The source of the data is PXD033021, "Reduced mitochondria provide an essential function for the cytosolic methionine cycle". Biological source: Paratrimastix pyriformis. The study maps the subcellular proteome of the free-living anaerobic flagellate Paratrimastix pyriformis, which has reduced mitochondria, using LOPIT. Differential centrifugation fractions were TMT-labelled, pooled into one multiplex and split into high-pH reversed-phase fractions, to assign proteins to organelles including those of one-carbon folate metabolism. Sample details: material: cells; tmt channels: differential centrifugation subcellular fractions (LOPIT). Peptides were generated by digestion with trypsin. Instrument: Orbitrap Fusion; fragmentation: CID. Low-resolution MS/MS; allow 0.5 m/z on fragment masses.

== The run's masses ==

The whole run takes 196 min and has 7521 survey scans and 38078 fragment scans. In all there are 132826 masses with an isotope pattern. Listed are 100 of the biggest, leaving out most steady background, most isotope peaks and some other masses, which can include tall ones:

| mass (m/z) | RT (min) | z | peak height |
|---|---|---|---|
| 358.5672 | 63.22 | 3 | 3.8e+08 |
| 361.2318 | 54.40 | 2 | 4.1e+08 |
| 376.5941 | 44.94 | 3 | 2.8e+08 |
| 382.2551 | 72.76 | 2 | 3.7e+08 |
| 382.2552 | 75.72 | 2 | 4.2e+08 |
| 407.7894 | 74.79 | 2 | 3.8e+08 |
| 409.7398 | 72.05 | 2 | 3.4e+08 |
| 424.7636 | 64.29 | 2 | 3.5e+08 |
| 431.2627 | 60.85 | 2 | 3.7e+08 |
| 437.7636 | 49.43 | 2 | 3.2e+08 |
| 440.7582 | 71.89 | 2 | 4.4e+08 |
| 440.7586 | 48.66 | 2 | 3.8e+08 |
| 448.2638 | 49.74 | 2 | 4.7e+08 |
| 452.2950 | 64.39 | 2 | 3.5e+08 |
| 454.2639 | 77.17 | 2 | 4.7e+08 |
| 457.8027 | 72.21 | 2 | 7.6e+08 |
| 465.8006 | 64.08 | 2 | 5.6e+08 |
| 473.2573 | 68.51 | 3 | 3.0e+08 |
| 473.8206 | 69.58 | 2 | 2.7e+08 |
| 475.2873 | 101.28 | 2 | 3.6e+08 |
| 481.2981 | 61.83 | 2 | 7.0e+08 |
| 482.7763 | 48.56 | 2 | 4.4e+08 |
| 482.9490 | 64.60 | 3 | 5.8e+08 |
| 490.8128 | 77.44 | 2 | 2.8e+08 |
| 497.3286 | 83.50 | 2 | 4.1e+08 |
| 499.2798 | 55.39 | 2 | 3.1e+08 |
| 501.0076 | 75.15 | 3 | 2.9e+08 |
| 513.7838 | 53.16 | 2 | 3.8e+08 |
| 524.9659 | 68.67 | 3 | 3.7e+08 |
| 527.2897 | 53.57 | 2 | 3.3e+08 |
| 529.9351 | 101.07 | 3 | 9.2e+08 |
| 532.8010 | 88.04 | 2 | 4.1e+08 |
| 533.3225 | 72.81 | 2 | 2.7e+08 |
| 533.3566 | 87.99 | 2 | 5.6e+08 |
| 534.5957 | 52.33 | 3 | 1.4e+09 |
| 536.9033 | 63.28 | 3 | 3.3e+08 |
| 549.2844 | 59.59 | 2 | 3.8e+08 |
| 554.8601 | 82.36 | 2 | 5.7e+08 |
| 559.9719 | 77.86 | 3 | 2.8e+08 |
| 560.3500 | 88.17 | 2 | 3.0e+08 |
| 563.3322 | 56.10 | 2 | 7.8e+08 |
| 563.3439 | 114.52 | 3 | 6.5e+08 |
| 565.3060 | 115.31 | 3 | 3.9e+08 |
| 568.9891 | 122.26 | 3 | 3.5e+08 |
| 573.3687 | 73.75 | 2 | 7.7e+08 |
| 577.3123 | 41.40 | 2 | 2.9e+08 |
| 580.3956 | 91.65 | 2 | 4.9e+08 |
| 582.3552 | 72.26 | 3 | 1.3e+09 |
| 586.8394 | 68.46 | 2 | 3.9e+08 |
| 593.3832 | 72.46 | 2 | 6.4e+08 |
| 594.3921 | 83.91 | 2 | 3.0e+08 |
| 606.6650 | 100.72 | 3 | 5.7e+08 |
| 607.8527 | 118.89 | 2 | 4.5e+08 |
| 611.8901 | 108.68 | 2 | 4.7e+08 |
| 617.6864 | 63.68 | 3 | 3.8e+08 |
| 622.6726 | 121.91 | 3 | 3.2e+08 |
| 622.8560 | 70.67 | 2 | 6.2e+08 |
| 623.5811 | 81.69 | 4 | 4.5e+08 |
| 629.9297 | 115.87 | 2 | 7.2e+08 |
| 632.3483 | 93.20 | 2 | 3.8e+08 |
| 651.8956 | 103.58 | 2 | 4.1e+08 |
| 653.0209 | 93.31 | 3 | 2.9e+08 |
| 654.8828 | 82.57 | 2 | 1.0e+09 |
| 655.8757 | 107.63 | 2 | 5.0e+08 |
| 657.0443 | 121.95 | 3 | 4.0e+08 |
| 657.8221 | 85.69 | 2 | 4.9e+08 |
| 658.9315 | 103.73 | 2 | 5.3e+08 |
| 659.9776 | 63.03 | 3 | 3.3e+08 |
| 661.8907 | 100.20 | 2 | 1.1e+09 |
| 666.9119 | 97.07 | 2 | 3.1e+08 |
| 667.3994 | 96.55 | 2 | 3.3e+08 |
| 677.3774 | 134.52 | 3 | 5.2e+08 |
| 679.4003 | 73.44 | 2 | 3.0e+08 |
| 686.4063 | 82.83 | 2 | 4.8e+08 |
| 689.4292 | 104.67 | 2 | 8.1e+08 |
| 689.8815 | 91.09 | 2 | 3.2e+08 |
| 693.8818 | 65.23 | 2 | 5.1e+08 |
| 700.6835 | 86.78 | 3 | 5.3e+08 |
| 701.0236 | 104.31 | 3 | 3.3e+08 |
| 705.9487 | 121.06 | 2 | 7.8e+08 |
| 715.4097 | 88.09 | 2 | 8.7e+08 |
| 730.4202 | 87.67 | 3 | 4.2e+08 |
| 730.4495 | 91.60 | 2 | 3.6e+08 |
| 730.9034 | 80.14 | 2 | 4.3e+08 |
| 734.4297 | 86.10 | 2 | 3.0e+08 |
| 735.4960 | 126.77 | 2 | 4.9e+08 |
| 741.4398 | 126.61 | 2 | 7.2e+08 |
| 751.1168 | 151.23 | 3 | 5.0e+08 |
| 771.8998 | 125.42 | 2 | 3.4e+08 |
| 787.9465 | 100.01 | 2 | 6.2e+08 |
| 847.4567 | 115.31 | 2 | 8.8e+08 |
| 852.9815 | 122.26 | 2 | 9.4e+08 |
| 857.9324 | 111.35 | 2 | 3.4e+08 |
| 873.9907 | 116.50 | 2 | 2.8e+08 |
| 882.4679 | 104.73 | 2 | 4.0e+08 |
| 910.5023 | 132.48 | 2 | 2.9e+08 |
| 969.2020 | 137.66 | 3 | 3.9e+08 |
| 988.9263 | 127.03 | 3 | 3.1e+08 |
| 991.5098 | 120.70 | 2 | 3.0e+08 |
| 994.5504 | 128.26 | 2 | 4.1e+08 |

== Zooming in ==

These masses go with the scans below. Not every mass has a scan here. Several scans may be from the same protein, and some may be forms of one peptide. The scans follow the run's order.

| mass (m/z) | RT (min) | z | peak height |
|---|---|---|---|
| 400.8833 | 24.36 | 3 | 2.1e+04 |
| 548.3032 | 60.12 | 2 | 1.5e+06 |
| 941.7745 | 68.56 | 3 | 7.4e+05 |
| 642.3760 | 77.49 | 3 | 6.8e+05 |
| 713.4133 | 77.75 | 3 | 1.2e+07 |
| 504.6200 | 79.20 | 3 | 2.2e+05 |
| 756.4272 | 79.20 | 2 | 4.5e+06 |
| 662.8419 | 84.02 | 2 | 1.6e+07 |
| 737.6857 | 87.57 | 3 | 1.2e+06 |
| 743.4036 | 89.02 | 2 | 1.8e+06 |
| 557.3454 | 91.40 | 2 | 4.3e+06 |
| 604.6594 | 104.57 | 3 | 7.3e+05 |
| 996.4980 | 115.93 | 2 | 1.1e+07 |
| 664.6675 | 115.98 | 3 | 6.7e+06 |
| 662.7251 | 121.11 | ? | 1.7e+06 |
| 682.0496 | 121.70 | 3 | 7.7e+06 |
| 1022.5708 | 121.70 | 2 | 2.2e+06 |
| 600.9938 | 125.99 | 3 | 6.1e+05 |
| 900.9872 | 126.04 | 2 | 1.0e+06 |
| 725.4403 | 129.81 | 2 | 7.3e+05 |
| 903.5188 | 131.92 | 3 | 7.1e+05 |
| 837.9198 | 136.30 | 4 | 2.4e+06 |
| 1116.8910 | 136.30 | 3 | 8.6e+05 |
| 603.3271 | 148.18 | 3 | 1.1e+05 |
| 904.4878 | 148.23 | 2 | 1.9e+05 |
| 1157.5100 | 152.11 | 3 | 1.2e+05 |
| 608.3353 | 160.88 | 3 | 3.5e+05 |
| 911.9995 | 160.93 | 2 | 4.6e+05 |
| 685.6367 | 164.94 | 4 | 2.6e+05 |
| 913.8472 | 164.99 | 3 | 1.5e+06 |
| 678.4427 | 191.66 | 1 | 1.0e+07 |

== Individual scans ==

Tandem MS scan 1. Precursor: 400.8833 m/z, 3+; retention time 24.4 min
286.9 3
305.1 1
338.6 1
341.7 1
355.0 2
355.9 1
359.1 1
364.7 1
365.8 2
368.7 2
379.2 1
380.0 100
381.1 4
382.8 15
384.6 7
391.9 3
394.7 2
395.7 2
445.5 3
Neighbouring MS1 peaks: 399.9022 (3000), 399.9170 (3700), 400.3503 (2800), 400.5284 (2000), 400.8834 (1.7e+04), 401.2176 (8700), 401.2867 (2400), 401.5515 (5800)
Peptide call: unknown

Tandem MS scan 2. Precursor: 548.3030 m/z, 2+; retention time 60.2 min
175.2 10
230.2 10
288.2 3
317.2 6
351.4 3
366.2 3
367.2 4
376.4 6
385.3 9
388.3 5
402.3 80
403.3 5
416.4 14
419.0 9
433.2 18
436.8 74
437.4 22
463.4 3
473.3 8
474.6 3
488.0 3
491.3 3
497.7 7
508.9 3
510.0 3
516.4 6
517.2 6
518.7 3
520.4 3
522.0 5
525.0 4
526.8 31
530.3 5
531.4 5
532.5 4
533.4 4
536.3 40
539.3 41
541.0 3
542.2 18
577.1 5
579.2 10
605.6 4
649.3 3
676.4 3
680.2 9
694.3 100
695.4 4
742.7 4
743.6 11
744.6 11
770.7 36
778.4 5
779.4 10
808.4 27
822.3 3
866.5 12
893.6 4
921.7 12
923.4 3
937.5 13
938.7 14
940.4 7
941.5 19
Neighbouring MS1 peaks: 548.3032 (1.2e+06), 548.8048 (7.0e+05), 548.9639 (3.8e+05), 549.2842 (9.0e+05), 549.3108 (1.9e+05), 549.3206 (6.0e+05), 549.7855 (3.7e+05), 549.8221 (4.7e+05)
Peptide call: [+229.1629]-SVYDNIR - firm, 99%
Protein: Calcium-transporting ATPase (PAPYR_5784, A0ABQ8UKB8)
Identified fragments: y1 175.2, y2 288.2, b1 317.2, y3-NH3 385.3, a2 388.3, y3 402.3, y3+i 403.3, b2 416.4, prec-H2O²⁺ 539.3, b3 579.2, b4-H2O 676.4, y5 680.2, b4 694.3, b4+i 695.4, y6 779.4, b5 808.4

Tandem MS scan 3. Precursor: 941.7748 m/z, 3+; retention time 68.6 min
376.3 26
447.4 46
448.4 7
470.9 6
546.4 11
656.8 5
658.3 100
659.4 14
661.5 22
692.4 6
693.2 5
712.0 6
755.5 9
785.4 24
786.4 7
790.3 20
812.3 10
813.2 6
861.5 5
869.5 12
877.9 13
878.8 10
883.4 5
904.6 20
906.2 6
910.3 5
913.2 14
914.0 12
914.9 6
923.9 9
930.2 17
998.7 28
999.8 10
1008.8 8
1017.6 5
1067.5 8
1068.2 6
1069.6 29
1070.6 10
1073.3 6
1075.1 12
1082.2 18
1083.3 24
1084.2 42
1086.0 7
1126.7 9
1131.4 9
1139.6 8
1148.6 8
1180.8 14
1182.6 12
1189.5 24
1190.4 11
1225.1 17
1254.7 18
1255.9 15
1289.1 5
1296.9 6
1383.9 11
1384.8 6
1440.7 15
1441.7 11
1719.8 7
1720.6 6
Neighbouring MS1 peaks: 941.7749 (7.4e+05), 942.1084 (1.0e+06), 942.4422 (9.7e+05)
Peptide call: [+229.1629]-GGGQEPGGEAGQGESNDYNEDVAK[+229.1629] - firm, 99%
Protein: Pre-mRNA-splicing factor cwc2 (PAPYR_5038, A0ABQ8UKN5)
Identified fragments: y1 376.3, y2 447.4, y2+i 448.4, y3 546.4, b5 658.3, b5+i 659.4, y4 661.5, y10²⁺ 692.4, b14-H2O²⁺ 712.0, b6 or b15-H2O²⁺ 755.5, y12²⁺ 785.4, b8 869.5, y14²⁺ 877.9, y6 904.6, b9 998.7, b9+i 999.8, b19²⁺ 1017.6, y7 1067.5, b10 1069.6, b10+i 1070.6, b20²⁺ 1082.2, b11 1126.7, y8 1182.6, b22²⁺ 1189.5, b12 1254.7, y10 1383.9, y10+i 1384.8, b14 1440.7, b14+i 1441.7

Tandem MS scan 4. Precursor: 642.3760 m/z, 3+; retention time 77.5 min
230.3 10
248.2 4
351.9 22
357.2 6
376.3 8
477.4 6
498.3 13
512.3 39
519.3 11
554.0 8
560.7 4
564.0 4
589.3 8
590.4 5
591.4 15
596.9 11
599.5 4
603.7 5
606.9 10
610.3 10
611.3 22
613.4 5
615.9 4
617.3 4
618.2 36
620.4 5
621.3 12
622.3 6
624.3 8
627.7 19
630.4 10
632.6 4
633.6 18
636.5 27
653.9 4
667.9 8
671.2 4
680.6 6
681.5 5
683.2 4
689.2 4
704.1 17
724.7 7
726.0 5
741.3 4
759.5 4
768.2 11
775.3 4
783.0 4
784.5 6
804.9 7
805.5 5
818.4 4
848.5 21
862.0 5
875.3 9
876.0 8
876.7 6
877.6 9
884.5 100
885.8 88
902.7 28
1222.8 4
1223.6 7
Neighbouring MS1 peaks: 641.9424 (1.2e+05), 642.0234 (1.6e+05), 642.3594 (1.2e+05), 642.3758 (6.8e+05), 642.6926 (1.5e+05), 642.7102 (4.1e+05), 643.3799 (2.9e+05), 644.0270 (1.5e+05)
Peptide call: [+229.1629]-C[+57.0215]EFK[+229.1629]PTINTK[+229.1629] - firm, 99%
Protein: Uncharacterized protein (PAPYR_2241, A0ABQ8UPX5)
Identified fragments: y1 376.3, y2 477.4, b4²⁺ 512.3, b2 519.3, y3 591.4, b6²⁺ 611.3, y7²⁺ 630.4, prec-H2O³⁺ 636.5, b7²⁺ 667.9, y8²⁺ 704.1, y5 805.5, y6 902.7

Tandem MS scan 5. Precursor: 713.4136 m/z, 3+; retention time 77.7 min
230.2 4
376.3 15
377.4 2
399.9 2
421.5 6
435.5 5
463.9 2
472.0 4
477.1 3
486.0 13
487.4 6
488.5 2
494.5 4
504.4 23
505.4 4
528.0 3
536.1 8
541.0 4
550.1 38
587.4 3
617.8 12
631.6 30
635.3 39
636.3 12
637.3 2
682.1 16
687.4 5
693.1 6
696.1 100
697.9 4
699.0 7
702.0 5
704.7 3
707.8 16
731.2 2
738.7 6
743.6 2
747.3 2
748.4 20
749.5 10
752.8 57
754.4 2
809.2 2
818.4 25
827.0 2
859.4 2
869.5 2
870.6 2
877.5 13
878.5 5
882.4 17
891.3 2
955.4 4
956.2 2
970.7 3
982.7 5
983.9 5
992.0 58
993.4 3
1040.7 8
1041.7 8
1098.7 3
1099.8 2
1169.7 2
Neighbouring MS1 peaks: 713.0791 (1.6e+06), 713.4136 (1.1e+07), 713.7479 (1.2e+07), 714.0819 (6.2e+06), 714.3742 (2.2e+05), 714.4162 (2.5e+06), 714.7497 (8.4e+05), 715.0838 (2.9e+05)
Peptide call: [+229.1629]-K[+229.1629]GPGATQYEIMQK[+229.1629] - firm, 99%
Protein: leucine--tRNA ligase (PAPYR_1880, A0ABQ8URH5)
Identified fragments: y1 376.3, y1+i 377.4, b4²⁺ 399.9, b5²⁺ 435.5, b6²⁺ 486.0, y2-NH3 487.4, y2-NH3+i 488.5, y2 504.4, y2+i 505.4, b7²⁺ 550.1, b1 587.4, b8²⁺ 631.6, y3 or y8²⁺ 635.3, b9²⁺ 696.1, y4 748.4, y4+i 749.5, b10²⁺ 752.8, b11²⁺ 818.4, b5 869.5, b5+i 870.6, y5 877.5, y5+i 878.5, b12²⁺ 882.4, b6 970.7, y6 1040.7, b7 1098.7, b7+i 1099.8

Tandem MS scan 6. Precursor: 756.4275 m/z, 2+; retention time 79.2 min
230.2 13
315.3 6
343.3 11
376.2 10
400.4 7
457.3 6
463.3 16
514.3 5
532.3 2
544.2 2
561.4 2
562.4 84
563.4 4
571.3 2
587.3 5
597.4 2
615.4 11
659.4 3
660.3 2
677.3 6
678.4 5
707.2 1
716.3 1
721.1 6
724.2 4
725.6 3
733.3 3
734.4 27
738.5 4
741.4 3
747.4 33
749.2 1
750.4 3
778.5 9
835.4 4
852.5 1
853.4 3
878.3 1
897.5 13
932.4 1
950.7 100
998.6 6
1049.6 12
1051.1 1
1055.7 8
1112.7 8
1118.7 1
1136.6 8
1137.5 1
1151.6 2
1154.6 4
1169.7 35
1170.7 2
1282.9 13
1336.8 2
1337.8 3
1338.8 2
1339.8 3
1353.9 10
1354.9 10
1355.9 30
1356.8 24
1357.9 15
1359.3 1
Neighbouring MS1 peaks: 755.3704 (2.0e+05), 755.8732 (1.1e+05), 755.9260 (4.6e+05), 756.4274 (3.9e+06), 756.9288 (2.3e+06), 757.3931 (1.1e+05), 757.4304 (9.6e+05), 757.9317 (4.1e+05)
Peptide call: [+229.1629]-LGGGTYGDVSK[+229.1629] - firm, 99%
Protein: Nuak2 protein (PAPYR_6908, A0ABQ8UFK6)
Identified fragments: a1 315.3, b1 343.3, y1 376.2, b2 400.4, b3 457.3, y2 463.3, b4 514.3, y3 562.4, y3+i 563.4, b5-H2O 597.4, b5 615.4, y4-H2O 659.4, y4 677.3, y5 734.4, prec-H2O²⁺ 747.4, a6 750.4, b6 778.5, b7 835.4, y6 897.5, b8 950.7, y7 998.6, b9 1049.6, y8 1055.7, y9 1112.7, b10 1136.6, b10+i 1137.5, y10-H2O 1151.6, y10 1169.7, y10+i 1170.7

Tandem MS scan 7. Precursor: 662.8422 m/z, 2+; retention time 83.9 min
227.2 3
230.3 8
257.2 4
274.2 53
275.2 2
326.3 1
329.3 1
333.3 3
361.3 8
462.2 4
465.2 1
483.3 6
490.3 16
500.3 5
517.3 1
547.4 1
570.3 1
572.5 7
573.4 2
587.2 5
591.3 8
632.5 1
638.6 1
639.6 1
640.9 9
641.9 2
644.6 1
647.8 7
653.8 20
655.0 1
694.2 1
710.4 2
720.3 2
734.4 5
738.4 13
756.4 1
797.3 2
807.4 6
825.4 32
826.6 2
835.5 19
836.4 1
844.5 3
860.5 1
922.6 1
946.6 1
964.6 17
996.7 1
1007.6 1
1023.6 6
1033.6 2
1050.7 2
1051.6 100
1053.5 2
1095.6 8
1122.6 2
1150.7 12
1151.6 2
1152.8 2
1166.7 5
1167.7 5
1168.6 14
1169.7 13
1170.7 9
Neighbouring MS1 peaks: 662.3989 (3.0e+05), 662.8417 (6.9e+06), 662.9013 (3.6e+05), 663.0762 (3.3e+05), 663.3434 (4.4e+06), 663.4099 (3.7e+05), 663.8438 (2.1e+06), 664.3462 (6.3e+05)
Peptide call: [+229.1629]-METFSPEVR - firm, 99%
Protein: leucine--tRNA ligase (PAPYR_1880, A0ABQ8URH5)
Identified fragments: y2-NH3 257.2, y2 274.2, a1 333.3, b1 361.3, a2 462.2, y4-NH3 483.3, b2 490.3, y4 500.3, y5 587.2, b3 591.3, prec-H2O²⁺ 653.8, a4 710.4, b4-H2O 720.3, y6 734.4, b4 738.4, b5-H2O 807.4, b5 825.4, b5+i 826.6, y7 835.5, y7+i 836.4, y8 964.6, a7 1023.6, b7 1051.6, a8 1122.6, b8 1150.7, b8+i 1151.6

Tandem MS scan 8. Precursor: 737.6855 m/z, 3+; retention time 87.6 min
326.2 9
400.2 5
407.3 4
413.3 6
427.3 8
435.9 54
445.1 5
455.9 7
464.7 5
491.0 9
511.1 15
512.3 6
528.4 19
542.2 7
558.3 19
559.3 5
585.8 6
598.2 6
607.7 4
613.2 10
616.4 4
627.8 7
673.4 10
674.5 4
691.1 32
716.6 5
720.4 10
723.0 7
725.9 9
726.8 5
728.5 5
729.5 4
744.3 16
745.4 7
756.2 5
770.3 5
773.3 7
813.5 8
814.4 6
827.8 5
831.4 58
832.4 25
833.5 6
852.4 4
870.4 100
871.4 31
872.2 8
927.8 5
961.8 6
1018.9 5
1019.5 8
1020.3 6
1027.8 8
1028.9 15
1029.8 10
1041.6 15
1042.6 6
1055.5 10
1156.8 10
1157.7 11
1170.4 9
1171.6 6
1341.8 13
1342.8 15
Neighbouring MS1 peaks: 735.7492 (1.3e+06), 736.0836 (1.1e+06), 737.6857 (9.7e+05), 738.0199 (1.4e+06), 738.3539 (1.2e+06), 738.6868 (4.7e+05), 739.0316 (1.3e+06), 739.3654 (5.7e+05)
Peptide call: [+229.1629]-NTIWSPIDGQPC[+57.0215]ADHDR - firm, 99%
Protein: leucine--tRNA ligase (PAPYR_1880, A0ABQ8URH5)
Identified fragments: y7²⁺ 435.9, b2 445.1, y9²⁺ 528.4, y4 542.2, b3 558.3, b3+i 559.3, y10²⁺ 585.8, y5 613.2, y12²⁺ 691.1, b4 744.3, b4+i 745.4, y6-NH3 756.2, y6 773.3, b5-H2O 813.5, b5 831.4, b5+i 832.4, y7-H2O 852.4, y7 870.4, y7+i 871.4, b7 1041.6, b7+i 1042.6, y9 1055.5, y10 1170.4, y10+i 1171.6, b10 1341.8

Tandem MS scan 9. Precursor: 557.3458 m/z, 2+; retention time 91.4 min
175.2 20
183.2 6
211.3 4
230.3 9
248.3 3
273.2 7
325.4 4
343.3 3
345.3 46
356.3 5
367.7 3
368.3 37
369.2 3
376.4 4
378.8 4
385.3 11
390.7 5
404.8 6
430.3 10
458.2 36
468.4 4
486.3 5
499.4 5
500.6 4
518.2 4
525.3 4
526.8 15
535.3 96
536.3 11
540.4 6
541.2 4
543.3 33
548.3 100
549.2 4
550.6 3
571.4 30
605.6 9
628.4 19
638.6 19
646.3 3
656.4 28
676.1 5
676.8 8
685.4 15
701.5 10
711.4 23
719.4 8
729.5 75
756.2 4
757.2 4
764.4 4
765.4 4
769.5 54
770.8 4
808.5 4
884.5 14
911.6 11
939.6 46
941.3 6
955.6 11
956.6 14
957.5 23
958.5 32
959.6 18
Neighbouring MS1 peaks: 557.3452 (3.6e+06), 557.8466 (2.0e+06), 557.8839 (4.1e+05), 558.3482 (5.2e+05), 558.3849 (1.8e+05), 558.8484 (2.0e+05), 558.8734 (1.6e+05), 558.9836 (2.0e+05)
Peptide call: [+229.1629]-DLIGTPLR - firm, 99%
Protein: leucine--tRNA ligase (PAPYR_1880, A0ABQ8URH5)
Identified fragments: y1 175.2, b1 345.3, y3 385.3, a2 430.3, b2 458.2, y4-H2O 468.4, y4 486.3, y5-H2O 525.3, y5 543.3, prec-H2O²⁺ 548.3, b3 571.4, b4 628.4, y6 656.4, a5 701.5, b5-H2O 711.4, b5 729.5, y7 769.5, b6-H2O 808.5, a7 911.6, b7 939.6

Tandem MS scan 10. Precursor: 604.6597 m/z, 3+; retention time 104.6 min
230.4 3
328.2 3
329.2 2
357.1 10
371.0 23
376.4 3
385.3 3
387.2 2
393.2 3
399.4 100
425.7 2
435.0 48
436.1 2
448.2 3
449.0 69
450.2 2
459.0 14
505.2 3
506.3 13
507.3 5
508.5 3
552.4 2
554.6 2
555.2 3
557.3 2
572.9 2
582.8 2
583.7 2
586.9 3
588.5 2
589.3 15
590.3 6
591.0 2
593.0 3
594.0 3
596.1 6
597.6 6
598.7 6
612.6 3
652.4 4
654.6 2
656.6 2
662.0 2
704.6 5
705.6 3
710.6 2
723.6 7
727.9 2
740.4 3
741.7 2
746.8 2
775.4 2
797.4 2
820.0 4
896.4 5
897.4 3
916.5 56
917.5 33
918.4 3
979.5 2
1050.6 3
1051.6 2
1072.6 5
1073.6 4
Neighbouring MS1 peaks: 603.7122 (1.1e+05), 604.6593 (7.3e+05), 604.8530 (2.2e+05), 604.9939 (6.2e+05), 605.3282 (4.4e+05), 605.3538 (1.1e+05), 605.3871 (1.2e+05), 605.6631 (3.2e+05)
Peptide call: [+229.1629]-YIPHGVPDDFGPLR - firm, 99%
Protein: Glycosyl transferase (PAPYR_3118, A0ABQ8UQD6)
Identified fragments: b4²⁺ 371.0, y3 385.3, b1 393.2, b5²⁺ 399.4, b6²⁺ 449.0, y8²⁺ 459.0, b2 506.3, b2+i 507.3, y5 589.3, y5+i 590.3, b9²⁺ 612.6, b4 740.4, b5 797.4, y8 916.5, y8+i 917.5, y10 1072.6

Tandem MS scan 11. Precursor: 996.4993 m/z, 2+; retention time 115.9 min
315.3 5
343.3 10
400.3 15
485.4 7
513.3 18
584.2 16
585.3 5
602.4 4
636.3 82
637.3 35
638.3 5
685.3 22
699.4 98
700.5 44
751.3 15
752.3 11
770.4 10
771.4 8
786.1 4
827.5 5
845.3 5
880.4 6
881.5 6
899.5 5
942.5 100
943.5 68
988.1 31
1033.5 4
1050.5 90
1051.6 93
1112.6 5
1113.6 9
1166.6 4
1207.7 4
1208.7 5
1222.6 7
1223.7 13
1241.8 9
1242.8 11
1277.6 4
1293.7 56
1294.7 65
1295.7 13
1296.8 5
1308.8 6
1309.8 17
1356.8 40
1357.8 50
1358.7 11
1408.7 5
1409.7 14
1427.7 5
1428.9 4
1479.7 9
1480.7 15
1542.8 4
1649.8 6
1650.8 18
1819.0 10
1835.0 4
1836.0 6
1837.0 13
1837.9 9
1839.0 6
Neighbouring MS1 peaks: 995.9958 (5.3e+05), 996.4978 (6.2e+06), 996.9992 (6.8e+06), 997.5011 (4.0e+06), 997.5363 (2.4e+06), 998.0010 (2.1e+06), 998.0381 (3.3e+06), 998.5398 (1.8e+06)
Peptide call: [+229.1629]-LGLADAGDGIEDANFER - firm, 99%
Protein: leucine--tRNA ligase (PAPYR_1880, A0ABQ8URH5)
Identified fragments: a1 315.3, b1 343.3, b2 400.3, a3 485.4, b3 513.3, b4 584.2, b4+i 585.3, y5 636.3, y5+i 637.3, b5 699.4, b5+i 700.5, y6 751.3, b6 770.4, b7 827.5, y7 880.4, b8 942.5, b8+i 943.5, y9-NH3 1033.5, y9 1050.5, b10 1112.6, y11 1222.6, b11-H2O 1223.7, b11 1241.8, y12 1293.7, b12 1356.8, y13 1408.7, b13-H2O 1409.7, b13 1427.7, b13+i 1428.9, y14 1479.7, y16 1649.8

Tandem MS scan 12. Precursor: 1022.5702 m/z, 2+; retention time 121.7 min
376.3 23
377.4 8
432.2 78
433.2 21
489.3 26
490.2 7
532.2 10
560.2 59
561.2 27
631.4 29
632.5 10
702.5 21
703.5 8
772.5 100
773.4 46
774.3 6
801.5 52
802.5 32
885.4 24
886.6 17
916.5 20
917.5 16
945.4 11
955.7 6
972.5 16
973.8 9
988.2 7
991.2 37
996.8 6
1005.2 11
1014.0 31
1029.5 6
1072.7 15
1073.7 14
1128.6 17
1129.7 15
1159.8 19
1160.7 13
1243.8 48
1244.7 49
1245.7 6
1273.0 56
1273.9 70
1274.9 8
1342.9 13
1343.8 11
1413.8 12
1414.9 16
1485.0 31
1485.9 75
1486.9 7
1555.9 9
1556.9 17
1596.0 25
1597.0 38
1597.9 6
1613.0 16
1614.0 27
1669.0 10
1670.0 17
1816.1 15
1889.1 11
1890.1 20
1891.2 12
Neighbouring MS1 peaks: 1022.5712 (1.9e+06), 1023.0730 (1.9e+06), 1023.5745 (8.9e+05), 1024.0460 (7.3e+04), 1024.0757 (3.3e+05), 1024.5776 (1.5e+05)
Peptide call: [+229.1629]-SDQPDLSGVDVAAALK[+229.1629] - firm, 99%
Protein: leucine--tRNA ligase (PAPYR_1880, A0ABQ8URH5)
Identified fragments: y1 376.3, y1+i 377.4, b2 432.2, b2+i 433.2, y2 489.3, y2+i 490.2, a3 532.2, b3 or y3 560.2, y4 631.4, y4+i 632.5, y5 702.5, y5+i 703.5, b5 772.5, b5+i 773.4, y6 801.5, y6+i 802.5, b6 885.4, b6+i 886.6, y7 916.5, b7-NH3 955.7, b7 972.5, prec-H2O²⁺ 1014.0, b8 1029.5, y9 1072.7, b9 1128.6, b9+i 1129.7, y10 1159.8, y10+i 1160.7, b10 1243.8, y11 1273.0, b11 1342.9, b11+i 1343.8, b12 1413.8, y13 1485.0, b14 1555.9, y14-NH3 1596.0, y14 1613.0, b15 1669.0

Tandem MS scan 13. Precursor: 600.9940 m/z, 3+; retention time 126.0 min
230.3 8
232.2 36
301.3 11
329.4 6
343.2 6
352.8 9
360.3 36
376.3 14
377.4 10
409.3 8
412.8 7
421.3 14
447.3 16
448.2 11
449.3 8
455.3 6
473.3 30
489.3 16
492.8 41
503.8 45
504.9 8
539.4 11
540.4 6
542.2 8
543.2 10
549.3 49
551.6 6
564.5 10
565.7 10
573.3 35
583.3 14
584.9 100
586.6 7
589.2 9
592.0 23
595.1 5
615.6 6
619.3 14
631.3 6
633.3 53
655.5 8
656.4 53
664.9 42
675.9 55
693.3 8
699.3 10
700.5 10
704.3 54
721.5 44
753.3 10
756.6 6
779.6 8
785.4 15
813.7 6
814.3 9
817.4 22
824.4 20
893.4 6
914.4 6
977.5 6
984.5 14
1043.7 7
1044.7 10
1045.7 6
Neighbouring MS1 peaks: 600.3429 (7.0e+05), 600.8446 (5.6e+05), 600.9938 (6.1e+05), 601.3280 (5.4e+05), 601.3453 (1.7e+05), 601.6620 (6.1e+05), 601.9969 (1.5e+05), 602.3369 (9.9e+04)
Peptide call: [+229.1629]-IAELPAC[+57.0215]LAC[+57.0215]LQGR - firm, 99%
Protein: leucine--tRNA ligase (PAPYR_1880, A0ABQ8URH5)
Identified fragments: y2 232.2, b1 343.2, y6²⁺ 352.8, y3 360.3, y7²⁺ 409.3, y4-H2O 455.3, y4 473.3, y8²⁺ 489.3, b7²⁺ 492.8, b3 543.2, b8²⁺ 549.3, y10²⁺ 573.3, b9²⁺ 584.9, prec-H2O³⁺ 595.1, y5 633.3, b4 656.4, b10²⁺ 664.9, y6 704.3, b11²⁺ 721.5, b5 753.3, b12²⁺ 785.4, b13²⁺ 814.3, y7 817.4, b6 824.4, y8 977.5, b7 984.5

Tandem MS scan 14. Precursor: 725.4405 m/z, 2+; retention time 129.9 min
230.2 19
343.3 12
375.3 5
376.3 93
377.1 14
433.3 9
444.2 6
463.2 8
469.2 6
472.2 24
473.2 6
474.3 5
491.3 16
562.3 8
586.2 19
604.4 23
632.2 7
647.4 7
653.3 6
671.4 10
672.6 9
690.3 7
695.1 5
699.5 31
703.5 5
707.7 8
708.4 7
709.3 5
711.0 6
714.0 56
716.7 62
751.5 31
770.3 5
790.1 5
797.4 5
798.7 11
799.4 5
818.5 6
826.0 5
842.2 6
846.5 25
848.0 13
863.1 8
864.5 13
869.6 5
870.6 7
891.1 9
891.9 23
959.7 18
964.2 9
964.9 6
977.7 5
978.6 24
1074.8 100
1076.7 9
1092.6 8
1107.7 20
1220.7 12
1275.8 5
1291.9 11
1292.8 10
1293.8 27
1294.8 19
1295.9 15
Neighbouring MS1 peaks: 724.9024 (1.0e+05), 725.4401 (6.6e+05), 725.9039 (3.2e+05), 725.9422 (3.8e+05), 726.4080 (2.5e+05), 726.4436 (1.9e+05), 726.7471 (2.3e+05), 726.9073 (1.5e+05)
Peptide call: [+229.1629]-LENLFLDK[+229.1629] - firm, 99%
Protein: Nuak2 protein (PAPYR_6908, A0ABQ8UFK6)
Identified fragments: b1 343.3, y1 376.3, y1+i 377.1, a2 444.2, b2 472.2, b2+i 473.2, y2 491.3, b3 586.2, y3 604.4, a4 671.4, b4 699.5, prec-H2O²⁺ 716.7, y4 751.5, a5 818.5, b5 846.5, y5 864.5, b6 959.7, y6 978.6, b7 1074.8, y7 1107.7

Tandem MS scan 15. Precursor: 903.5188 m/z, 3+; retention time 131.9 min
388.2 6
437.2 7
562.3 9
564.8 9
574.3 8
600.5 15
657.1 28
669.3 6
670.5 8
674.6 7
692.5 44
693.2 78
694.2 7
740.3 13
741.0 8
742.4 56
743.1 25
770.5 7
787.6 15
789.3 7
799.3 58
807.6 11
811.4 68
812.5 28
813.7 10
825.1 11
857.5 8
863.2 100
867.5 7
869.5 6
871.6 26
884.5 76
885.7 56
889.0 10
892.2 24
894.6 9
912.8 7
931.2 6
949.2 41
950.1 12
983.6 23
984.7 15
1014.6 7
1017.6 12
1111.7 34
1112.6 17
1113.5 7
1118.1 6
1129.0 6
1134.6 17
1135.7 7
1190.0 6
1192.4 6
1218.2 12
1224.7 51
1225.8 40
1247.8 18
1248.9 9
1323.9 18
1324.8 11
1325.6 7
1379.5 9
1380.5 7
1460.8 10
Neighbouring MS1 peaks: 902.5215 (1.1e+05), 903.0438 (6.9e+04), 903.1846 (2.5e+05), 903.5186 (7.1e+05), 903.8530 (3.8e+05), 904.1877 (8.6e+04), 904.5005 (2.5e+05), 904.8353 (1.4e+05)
Peptide call: [+229.1629]-ASPLAAAPPEIHVLQVPLAEAEVR picked at isotope +1 - firm, 99%
Protein: Glycosyl transferase (PAPYR_3118, A0ABQ8UQD6)
Identified fragments: b2 388.2, b5 669.3, b12²⁺ 693.2, b6 740.3, b13²⁺ 742.4, y7-NH3 770.5, y7 or y14²⁺ 787.6, b14²⁺ 799.3, b7 811.4, b7+i 812.5, b15²⁺ 863.2, y8-NH3 867.5, y8 884.5, b16²⁺ 912.8, y17²⁺ 949.2, y9 983.6, b18²⁺ 1017.6, y10 1111.7, y10+i 1112.6, b20²⁺ 1118.1, b10 1134.6, b10+i 1135.7, y11 1224.7, y11+i 1225.8, b11 1247.8, b11+i 1248.9, y12 1323.9, y12+i 1324.8, y13 1460.8

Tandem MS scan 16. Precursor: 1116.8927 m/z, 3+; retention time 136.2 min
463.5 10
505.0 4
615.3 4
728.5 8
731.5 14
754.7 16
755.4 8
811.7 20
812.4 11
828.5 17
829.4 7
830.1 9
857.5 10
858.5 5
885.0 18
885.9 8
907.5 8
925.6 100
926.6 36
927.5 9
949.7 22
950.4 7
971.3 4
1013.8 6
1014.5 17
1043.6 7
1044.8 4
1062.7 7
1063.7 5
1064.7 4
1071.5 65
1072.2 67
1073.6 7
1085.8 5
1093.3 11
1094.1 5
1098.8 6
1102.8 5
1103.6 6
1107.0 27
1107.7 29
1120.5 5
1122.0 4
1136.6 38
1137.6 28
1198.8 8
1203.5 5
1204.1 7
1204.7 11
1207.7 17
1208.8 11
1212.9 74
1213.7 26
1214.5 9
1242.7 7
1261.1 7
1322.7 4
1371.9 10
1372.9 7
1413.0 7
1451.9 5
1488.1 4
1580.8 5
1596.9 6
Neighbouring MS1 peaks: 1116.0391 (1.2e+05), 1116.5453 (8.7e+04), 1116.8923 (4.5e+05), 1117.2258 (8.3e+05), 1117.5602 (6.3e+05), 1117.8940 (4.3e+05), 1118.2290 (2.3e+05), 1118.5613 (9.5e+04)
Peptide call: [+229.1629]-WAQIEWAQEHLFEEDAPNPPPEEK[+229.1629] - firm, 99%
Protein: leucine--tRNA ligase (PAPYR_1880, A0ABQ8URH5)
Identified fragments: y6²⁺ 463.5, b3 615.3, b4 728.5, y4 731.5, b11²⁺ 811.7, y5 828.5, y5+i 829.4, b5 857.5, b5+i 858.5, b12²⁺ 885.0, y6-H2O 907.5, y6 925.6, y6+i 926.6, b13²⁺ 949.7, b6 1043.6, b6+i 1044.8, b15-H2O²⁺ 1062.7, b15²⁺ 1071.5, b16²⁺ 1107.0, y8 1136.6, y8+i 1137.6, y9 1207.7, y9+i 1208.8, b18²⁺ 1212.9, b8 1242.7, b19²⁺ 1261.1, y10 1322.7, b9 1371.9, b9+i 1372.9, y11 1451.9, y12 1580.8

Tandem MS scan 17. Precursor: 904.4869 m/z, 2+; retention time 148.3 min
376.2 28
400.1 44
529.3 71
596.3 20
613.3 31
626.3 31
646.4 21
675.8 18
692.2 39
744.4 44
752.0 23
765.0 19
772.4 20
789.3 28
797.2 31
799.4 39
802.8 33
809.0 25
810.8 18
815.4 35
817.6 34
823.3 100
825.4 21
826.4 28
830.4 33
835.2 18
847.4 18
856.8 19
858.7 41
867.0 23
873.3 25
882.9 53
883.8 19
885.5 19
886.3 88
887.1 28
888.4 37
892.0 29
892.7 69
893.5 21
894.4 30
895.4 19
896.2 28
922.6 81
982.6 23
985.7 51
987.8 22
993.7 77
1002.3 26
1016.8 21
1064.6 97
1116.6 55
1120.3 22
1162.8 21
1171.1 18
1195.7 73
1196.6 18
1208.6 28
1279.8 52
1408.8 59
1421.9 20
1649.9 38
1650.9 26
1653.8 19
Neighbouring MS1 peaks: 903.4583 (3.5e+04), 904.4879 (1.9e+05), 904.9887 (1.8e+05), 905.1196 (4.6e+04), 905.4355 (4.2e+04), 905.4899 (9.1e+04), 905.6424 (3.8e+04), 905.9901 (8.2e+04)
Peptide call: [+229.1629]-GLEYMVAAMPEVLR - firm, 99%
Protein: Glycosyl transferase (PAPYR_3118, A0ABQ8UQD6)
Identified fragments: b2 400.1, b3 529.3, y5-NH3 596.3, y5 613.3, b4 692.2, y6 744.4, y7 815.4, b5 823.3, y8 886.3, a6 894.4, b6 922.6, y9 985.7, b7 993.7, b8 1064.6, y10 1116.6, b9 1195.7, b9+i 1196.6, y11 1279.8, y12 1408.8, b11 1421.9

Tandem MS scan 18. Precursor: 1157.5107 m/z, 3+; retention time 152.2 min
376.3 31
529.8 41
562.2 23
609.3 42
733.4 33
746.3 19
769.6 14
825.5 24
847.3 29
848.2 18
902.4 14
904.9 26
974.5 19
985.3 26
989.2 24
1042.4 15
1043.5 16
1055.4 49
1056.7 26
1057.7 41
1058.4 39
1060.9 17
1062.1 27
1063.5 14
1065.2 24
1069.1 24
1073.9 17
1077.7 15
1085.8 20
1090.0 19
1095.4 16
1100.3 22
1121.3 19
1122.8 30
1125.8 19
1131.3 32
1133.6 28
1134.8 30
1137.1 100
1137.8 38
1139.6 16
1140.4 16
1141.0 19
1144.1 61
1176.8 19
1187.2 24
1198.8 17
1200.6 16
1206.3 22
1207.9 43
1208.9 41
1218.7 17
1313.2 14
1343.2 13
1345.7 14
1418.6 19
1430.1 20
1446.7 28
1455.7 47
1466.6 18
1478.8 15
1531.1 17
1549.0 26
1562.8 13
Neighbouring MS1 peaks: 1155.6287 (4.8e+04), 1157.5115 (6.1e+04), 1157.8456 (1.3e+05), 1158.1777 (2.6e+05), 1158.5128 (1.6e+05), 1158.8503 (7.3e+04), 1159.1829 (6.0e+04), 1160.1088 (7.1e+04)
Peptide call: [+42.0106]-MDFPHVDTSLC[+57.0215]TGC[+57.0215]GTC[+57.0215]ASNC[+57.0215]PIDGLWK[+229.1629] - good, 90%
Protein: 4Fe4S ferredoxin (PAPYR_13543, A0ABQ8UHF8)
Identified fragments: y1 376.3, y7²⁺ 529.8, y2 562.2, y8²⁺ 609.3, y12²⁺ 825.5, b16-H2O²⁺ 902.4, y14²⁺ 904.9, b8 985.3, y7 1057.7, y17²⁺ 1063.5, b21²⁺ 1207.9, b11 1345.7, y10 or a12 1418.6, b12 1446.7

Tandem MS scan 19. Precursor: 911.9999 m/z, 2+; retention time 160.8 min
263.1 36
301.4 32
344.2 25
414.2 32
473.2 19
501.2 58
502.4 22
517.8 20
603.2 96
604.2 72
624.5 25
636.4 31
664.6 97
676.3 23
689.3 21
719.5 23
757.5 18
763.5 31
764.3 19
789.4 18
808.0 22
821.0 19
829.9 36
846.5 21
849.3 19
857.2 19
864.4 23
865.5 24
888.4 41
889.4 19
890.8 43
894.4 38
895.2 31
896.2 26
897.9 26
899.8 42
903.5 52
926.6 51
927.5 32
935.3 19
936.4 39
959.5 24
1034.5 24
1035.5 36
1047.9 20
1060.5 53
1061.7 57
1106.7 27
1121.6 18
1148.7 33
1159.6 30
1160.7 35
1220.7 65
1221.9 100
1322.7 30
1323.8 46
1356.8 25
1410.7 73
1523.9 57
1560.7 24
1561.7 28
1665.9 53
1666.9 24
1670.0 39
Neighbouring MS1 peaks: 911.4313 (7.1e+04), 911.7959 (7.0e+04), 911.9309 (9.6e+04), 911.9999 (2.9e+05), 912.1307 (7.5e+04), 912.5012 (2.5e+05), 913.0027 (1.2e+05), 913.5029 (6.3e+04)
Peptide call: [+229.1629]-ALSYVTAVADEIWR - firm, 99%
Protein: Ammonium transporter (PAPYR_4526, A0ABQ8UJU0)
Identified fragments: b1 301.4, y2-NH3 344.2, b2 414.2, a3 473.2, b3 501.2, y4 603.2, b4 664.6, b5 763.5, b5+i 764.3, y6 789.4, b6-H2O 846.5, b6 864.4, y7 888.4, y7+i 889.4, b7 935.3, y8 959.5, b8 1034.5, y9 1060.5, y10 1159.6, b10 1220.7, y11 1322.7

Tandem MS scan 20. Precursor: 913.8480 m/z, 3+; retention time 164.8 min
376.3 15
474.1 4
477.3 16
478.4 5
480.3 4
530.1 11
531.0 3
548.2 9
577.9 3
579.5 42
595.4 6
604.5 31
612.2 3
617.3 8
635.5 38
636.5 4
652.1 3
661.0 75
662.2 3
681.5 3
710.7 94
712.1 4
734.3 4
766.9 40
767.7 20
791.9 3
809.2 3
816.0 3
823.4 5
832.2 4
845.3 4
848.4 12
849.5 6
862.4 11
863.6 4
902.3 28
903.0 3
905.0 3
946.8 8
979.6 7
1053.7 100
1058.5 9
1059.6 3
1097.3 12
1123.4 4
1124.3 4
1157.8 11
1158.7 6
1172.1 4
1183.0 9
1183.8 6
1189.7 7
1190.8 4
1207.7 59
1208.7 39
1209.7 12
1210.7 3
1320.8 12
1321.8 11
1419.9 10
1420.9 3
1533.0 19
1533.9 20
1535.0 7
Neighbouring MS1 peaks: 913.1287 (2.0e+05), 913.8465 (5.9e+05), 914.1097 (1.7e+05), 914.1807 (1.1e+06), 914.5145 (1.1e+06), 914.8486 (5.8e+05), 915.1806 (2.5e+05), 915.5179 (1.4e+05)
Peptide call: [+229.1629]-APLTSYPVVYVLPMMNVSATK[+229.1629] - firm, 99%
Protein: leucine--tRNA ligase (PAPYR_1880, A0ABQ8URH5)
Identified fragments: y1 376.3, y2 477.3, y2+i 478.4, b8²⁺ 530.1, y3 548.2, b9²⁺ 579.5, y9²⁺ 604.5, y4 635.5, y4+i 636.5, y10²⁺ or b10²⁺ 661.0, b5-H2O 681.5, y11²⁺ or b11²⁺ 710.7, b12²⁺ 766.9, y6 848.4, y6+i 849.5, b6 862.4, b6+i 863.6, b15²⁺ 946.8, y7 979.6, b9 1157.8, b9+i 1158.7, b20²⁺ 1183.0, y9-H2O 1189.7, y9-H2O+i 1190.8, y9 1207.7, y9+i 1208.7, y10 or b10 1320.8, y11 or b11 1419.9, b12 1533.0, b12+i 1533.9

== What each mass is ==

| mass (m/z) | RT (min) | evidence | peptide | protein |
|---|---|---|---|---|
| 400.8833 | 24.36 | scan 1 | no label | - |
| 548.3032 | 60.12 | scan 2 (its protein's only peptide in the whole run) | [+229.1629]-SVYDNIR | Calcium-transporting ATPase (A0ABQ8UKB8) (rests on one peptide) |
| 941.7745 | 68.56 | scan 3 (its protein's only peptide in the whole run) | [+229.1629]-GGGQEPGGEAGQGESNDYNEDVAK[+229.1629] | Pre-mRNA-splicing factor cwc2 (A0ABQ8UKN5) (rests on one peptide) |
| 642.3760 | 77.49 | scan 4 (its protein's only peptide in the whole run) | [+229.1629]-C[+57.0215]EFK[+229.1629]PTINTK[+229.1629] | Uncharacterized protein (A0ABQ8UPX5) (rests on one peptide) |
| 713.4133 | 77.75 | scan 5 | [+229.1629]-K[+229.1629]GPGATQYEIMQK[+229.1629] | leucine--tRNA ligase (A0ABQ8URH5) |
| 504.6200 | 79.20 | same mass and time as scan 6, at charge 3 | [+229.1629]-LGGGTYGDVSK[+229.1629] | Nuak2 protein (A0ABQ8UFK6) |
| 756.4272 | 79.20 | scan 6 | [+229.1629]-LGGGTYGDVSK[+229.1629] | Nuak2 protein (A0ABQ8UFK6) |
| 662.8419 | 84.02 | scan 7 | [+229.1629]-METFSPEVR | leucine--tRNA ligase (A0ABQ8URH5) |
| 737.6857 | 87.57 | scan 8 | [+229.1629]-NTIWSPIDGQPC[+57.0215]ADHDR | leucine--tRNA ligase (A0ABQ8URH5) |
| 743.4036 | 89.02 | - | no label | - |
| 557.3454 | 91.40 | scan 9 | [+229.1629]-DLIGTPLR | leucine--tRNA ligase (A0ABQ8URH5) |
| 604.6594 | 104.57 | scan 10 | [+229.1629]-YIPHGVPDDFGPLR | Glycosyl transferase (A0ABQ8UQD6) |
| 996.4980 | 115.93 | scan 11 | [+229.1629]-LGLADAGDGIEDANFER | leucine--tRNA ligase (A0ABQ8URH5) |
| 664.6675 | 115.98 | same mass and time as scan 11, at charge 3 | [+229.1629]-LGLADAGDGIEDANFER | leucine--tRNA ligase (A0ABQ8URH5) |
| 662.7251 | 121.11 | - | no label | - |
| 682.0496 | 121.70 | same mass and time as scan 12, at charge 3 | [+229.1629]-SDQPDLSGVDVAAALK[+229.1629] | leucine--tRNA ligase (A0ABQ8URH5) |
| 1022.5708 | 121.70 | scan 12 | [+229.1629]-SDQPDLSGVDVAAALK[+229.1629] | leucine--tRNA ligase (A0ABQ8URH5) |
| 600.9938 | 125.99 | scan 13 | [+229.1629]-IAELPAC[+57.0215]LAC[+57.0215]LQGR | leucine--tRNA ligase (A0ABQ8URH5) |
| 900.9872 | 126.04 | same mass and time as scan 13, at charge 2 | [+229.1629]-IAELPAC[+57.0215]LAC[+57.0215]LQGR | leucine--tRNA ligase (A0ABQ8URH5) |
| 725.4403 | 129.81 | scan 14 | [+229.1629]-LENLFLDK[+229.1629] | Nuak2 protein (A0ABQ8UFK6) |
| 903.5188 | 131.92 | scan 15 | [+229.1629]-ASPLAAAPPEIHVLQVPLAEAEVR picked at isotope +1 | Glycosyl transferase (A0ABQ8UQD6) |
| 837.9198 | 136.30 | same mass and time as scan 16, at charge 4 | [+229.1629]-WAQIEWAQEHLFEEDAPNPPPEEK[+229.1629] | leucine--tRNA ligase (A0ABQ8URH5) |
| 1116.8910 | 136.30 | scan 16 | [+229.1629]-WAQIEWAQEHLFEEDAPNPPPEEK[+229.1629] | leucine--tRNA ligase (A0ABQ8URH5) |
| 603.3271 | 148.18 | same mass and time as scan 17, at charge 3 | [+229.1629]-GLEYMVAAMPEVLR | Glycosyl transferase (A0ABQ8UQD6) |
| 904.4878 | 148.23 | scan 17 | [+229.1629]-GLEYMVAAMPEVLR | Glycosyl transferase (A0ABQ8UQD6) |
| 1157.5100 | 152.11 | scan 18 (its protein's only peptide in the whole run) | [+42.0106]-MDFPHVDTSLC[+57.0215]TGC[+57.0215]GTC[+57.0215]ASNC[+57.0215]PIDGLWK[+229.1629] | 4Fe4S ferredoxin (A0ABQ8UHF8) (rests on one peptide) |
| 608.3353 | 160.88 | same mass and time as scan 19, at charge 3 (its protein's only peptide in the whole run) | [+229.1629]-ALSYVTAVADEIWR | Ammonium transporter (A0ABQ8UJU0) (rests on one peptide) |
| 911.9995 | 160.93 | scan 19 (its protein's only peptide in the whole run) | [+229.1629]-ALSYVTAVADEIWR | Ammonium transporter (A0ABQ8UJU0) (rests on one peptide) |
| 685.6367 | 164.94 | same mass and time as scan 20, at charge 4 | [+229.1629]-APLTSYPVVYVLPMMNVSATK[+229.1629] | leucine--tRNA ligase (A0ABQ8URH5) |
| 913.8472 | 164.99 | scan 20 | [+229.1629]-APLTSYPVVYVLPMMNVSATK[+229.1629] | leucine--tRNA ligase (A0ABQ8URH5) |
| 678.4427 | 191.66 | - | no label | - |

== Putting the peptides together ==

- Scans 5, 7, 8, 9, 11, 12, 13, 16 and 20: 9 peptides of leucine--tRNA ligase (PAPYR_1880, A0ABQ8URH5). These scans cover residues 27-50, 163-175, 269-285, 303-316, 390-418, 584-592, 775-791 and 1029-1044 of its 1165 residues.
- Scans 6 and 14: 2 peptides of Nuak2 protein (PAPYR_6908, A0ABQ8UFK6). These scans cover residues 15-25 and 134-141 of its 449 residues.
- Scans 10, 15 and 17: 3 peptides of Glycosyl transferase (PAPYR_3118, A0ABQ8UQD6). These scans cover residues 152-165, 208-221 and 923-946 of its 1542 residues.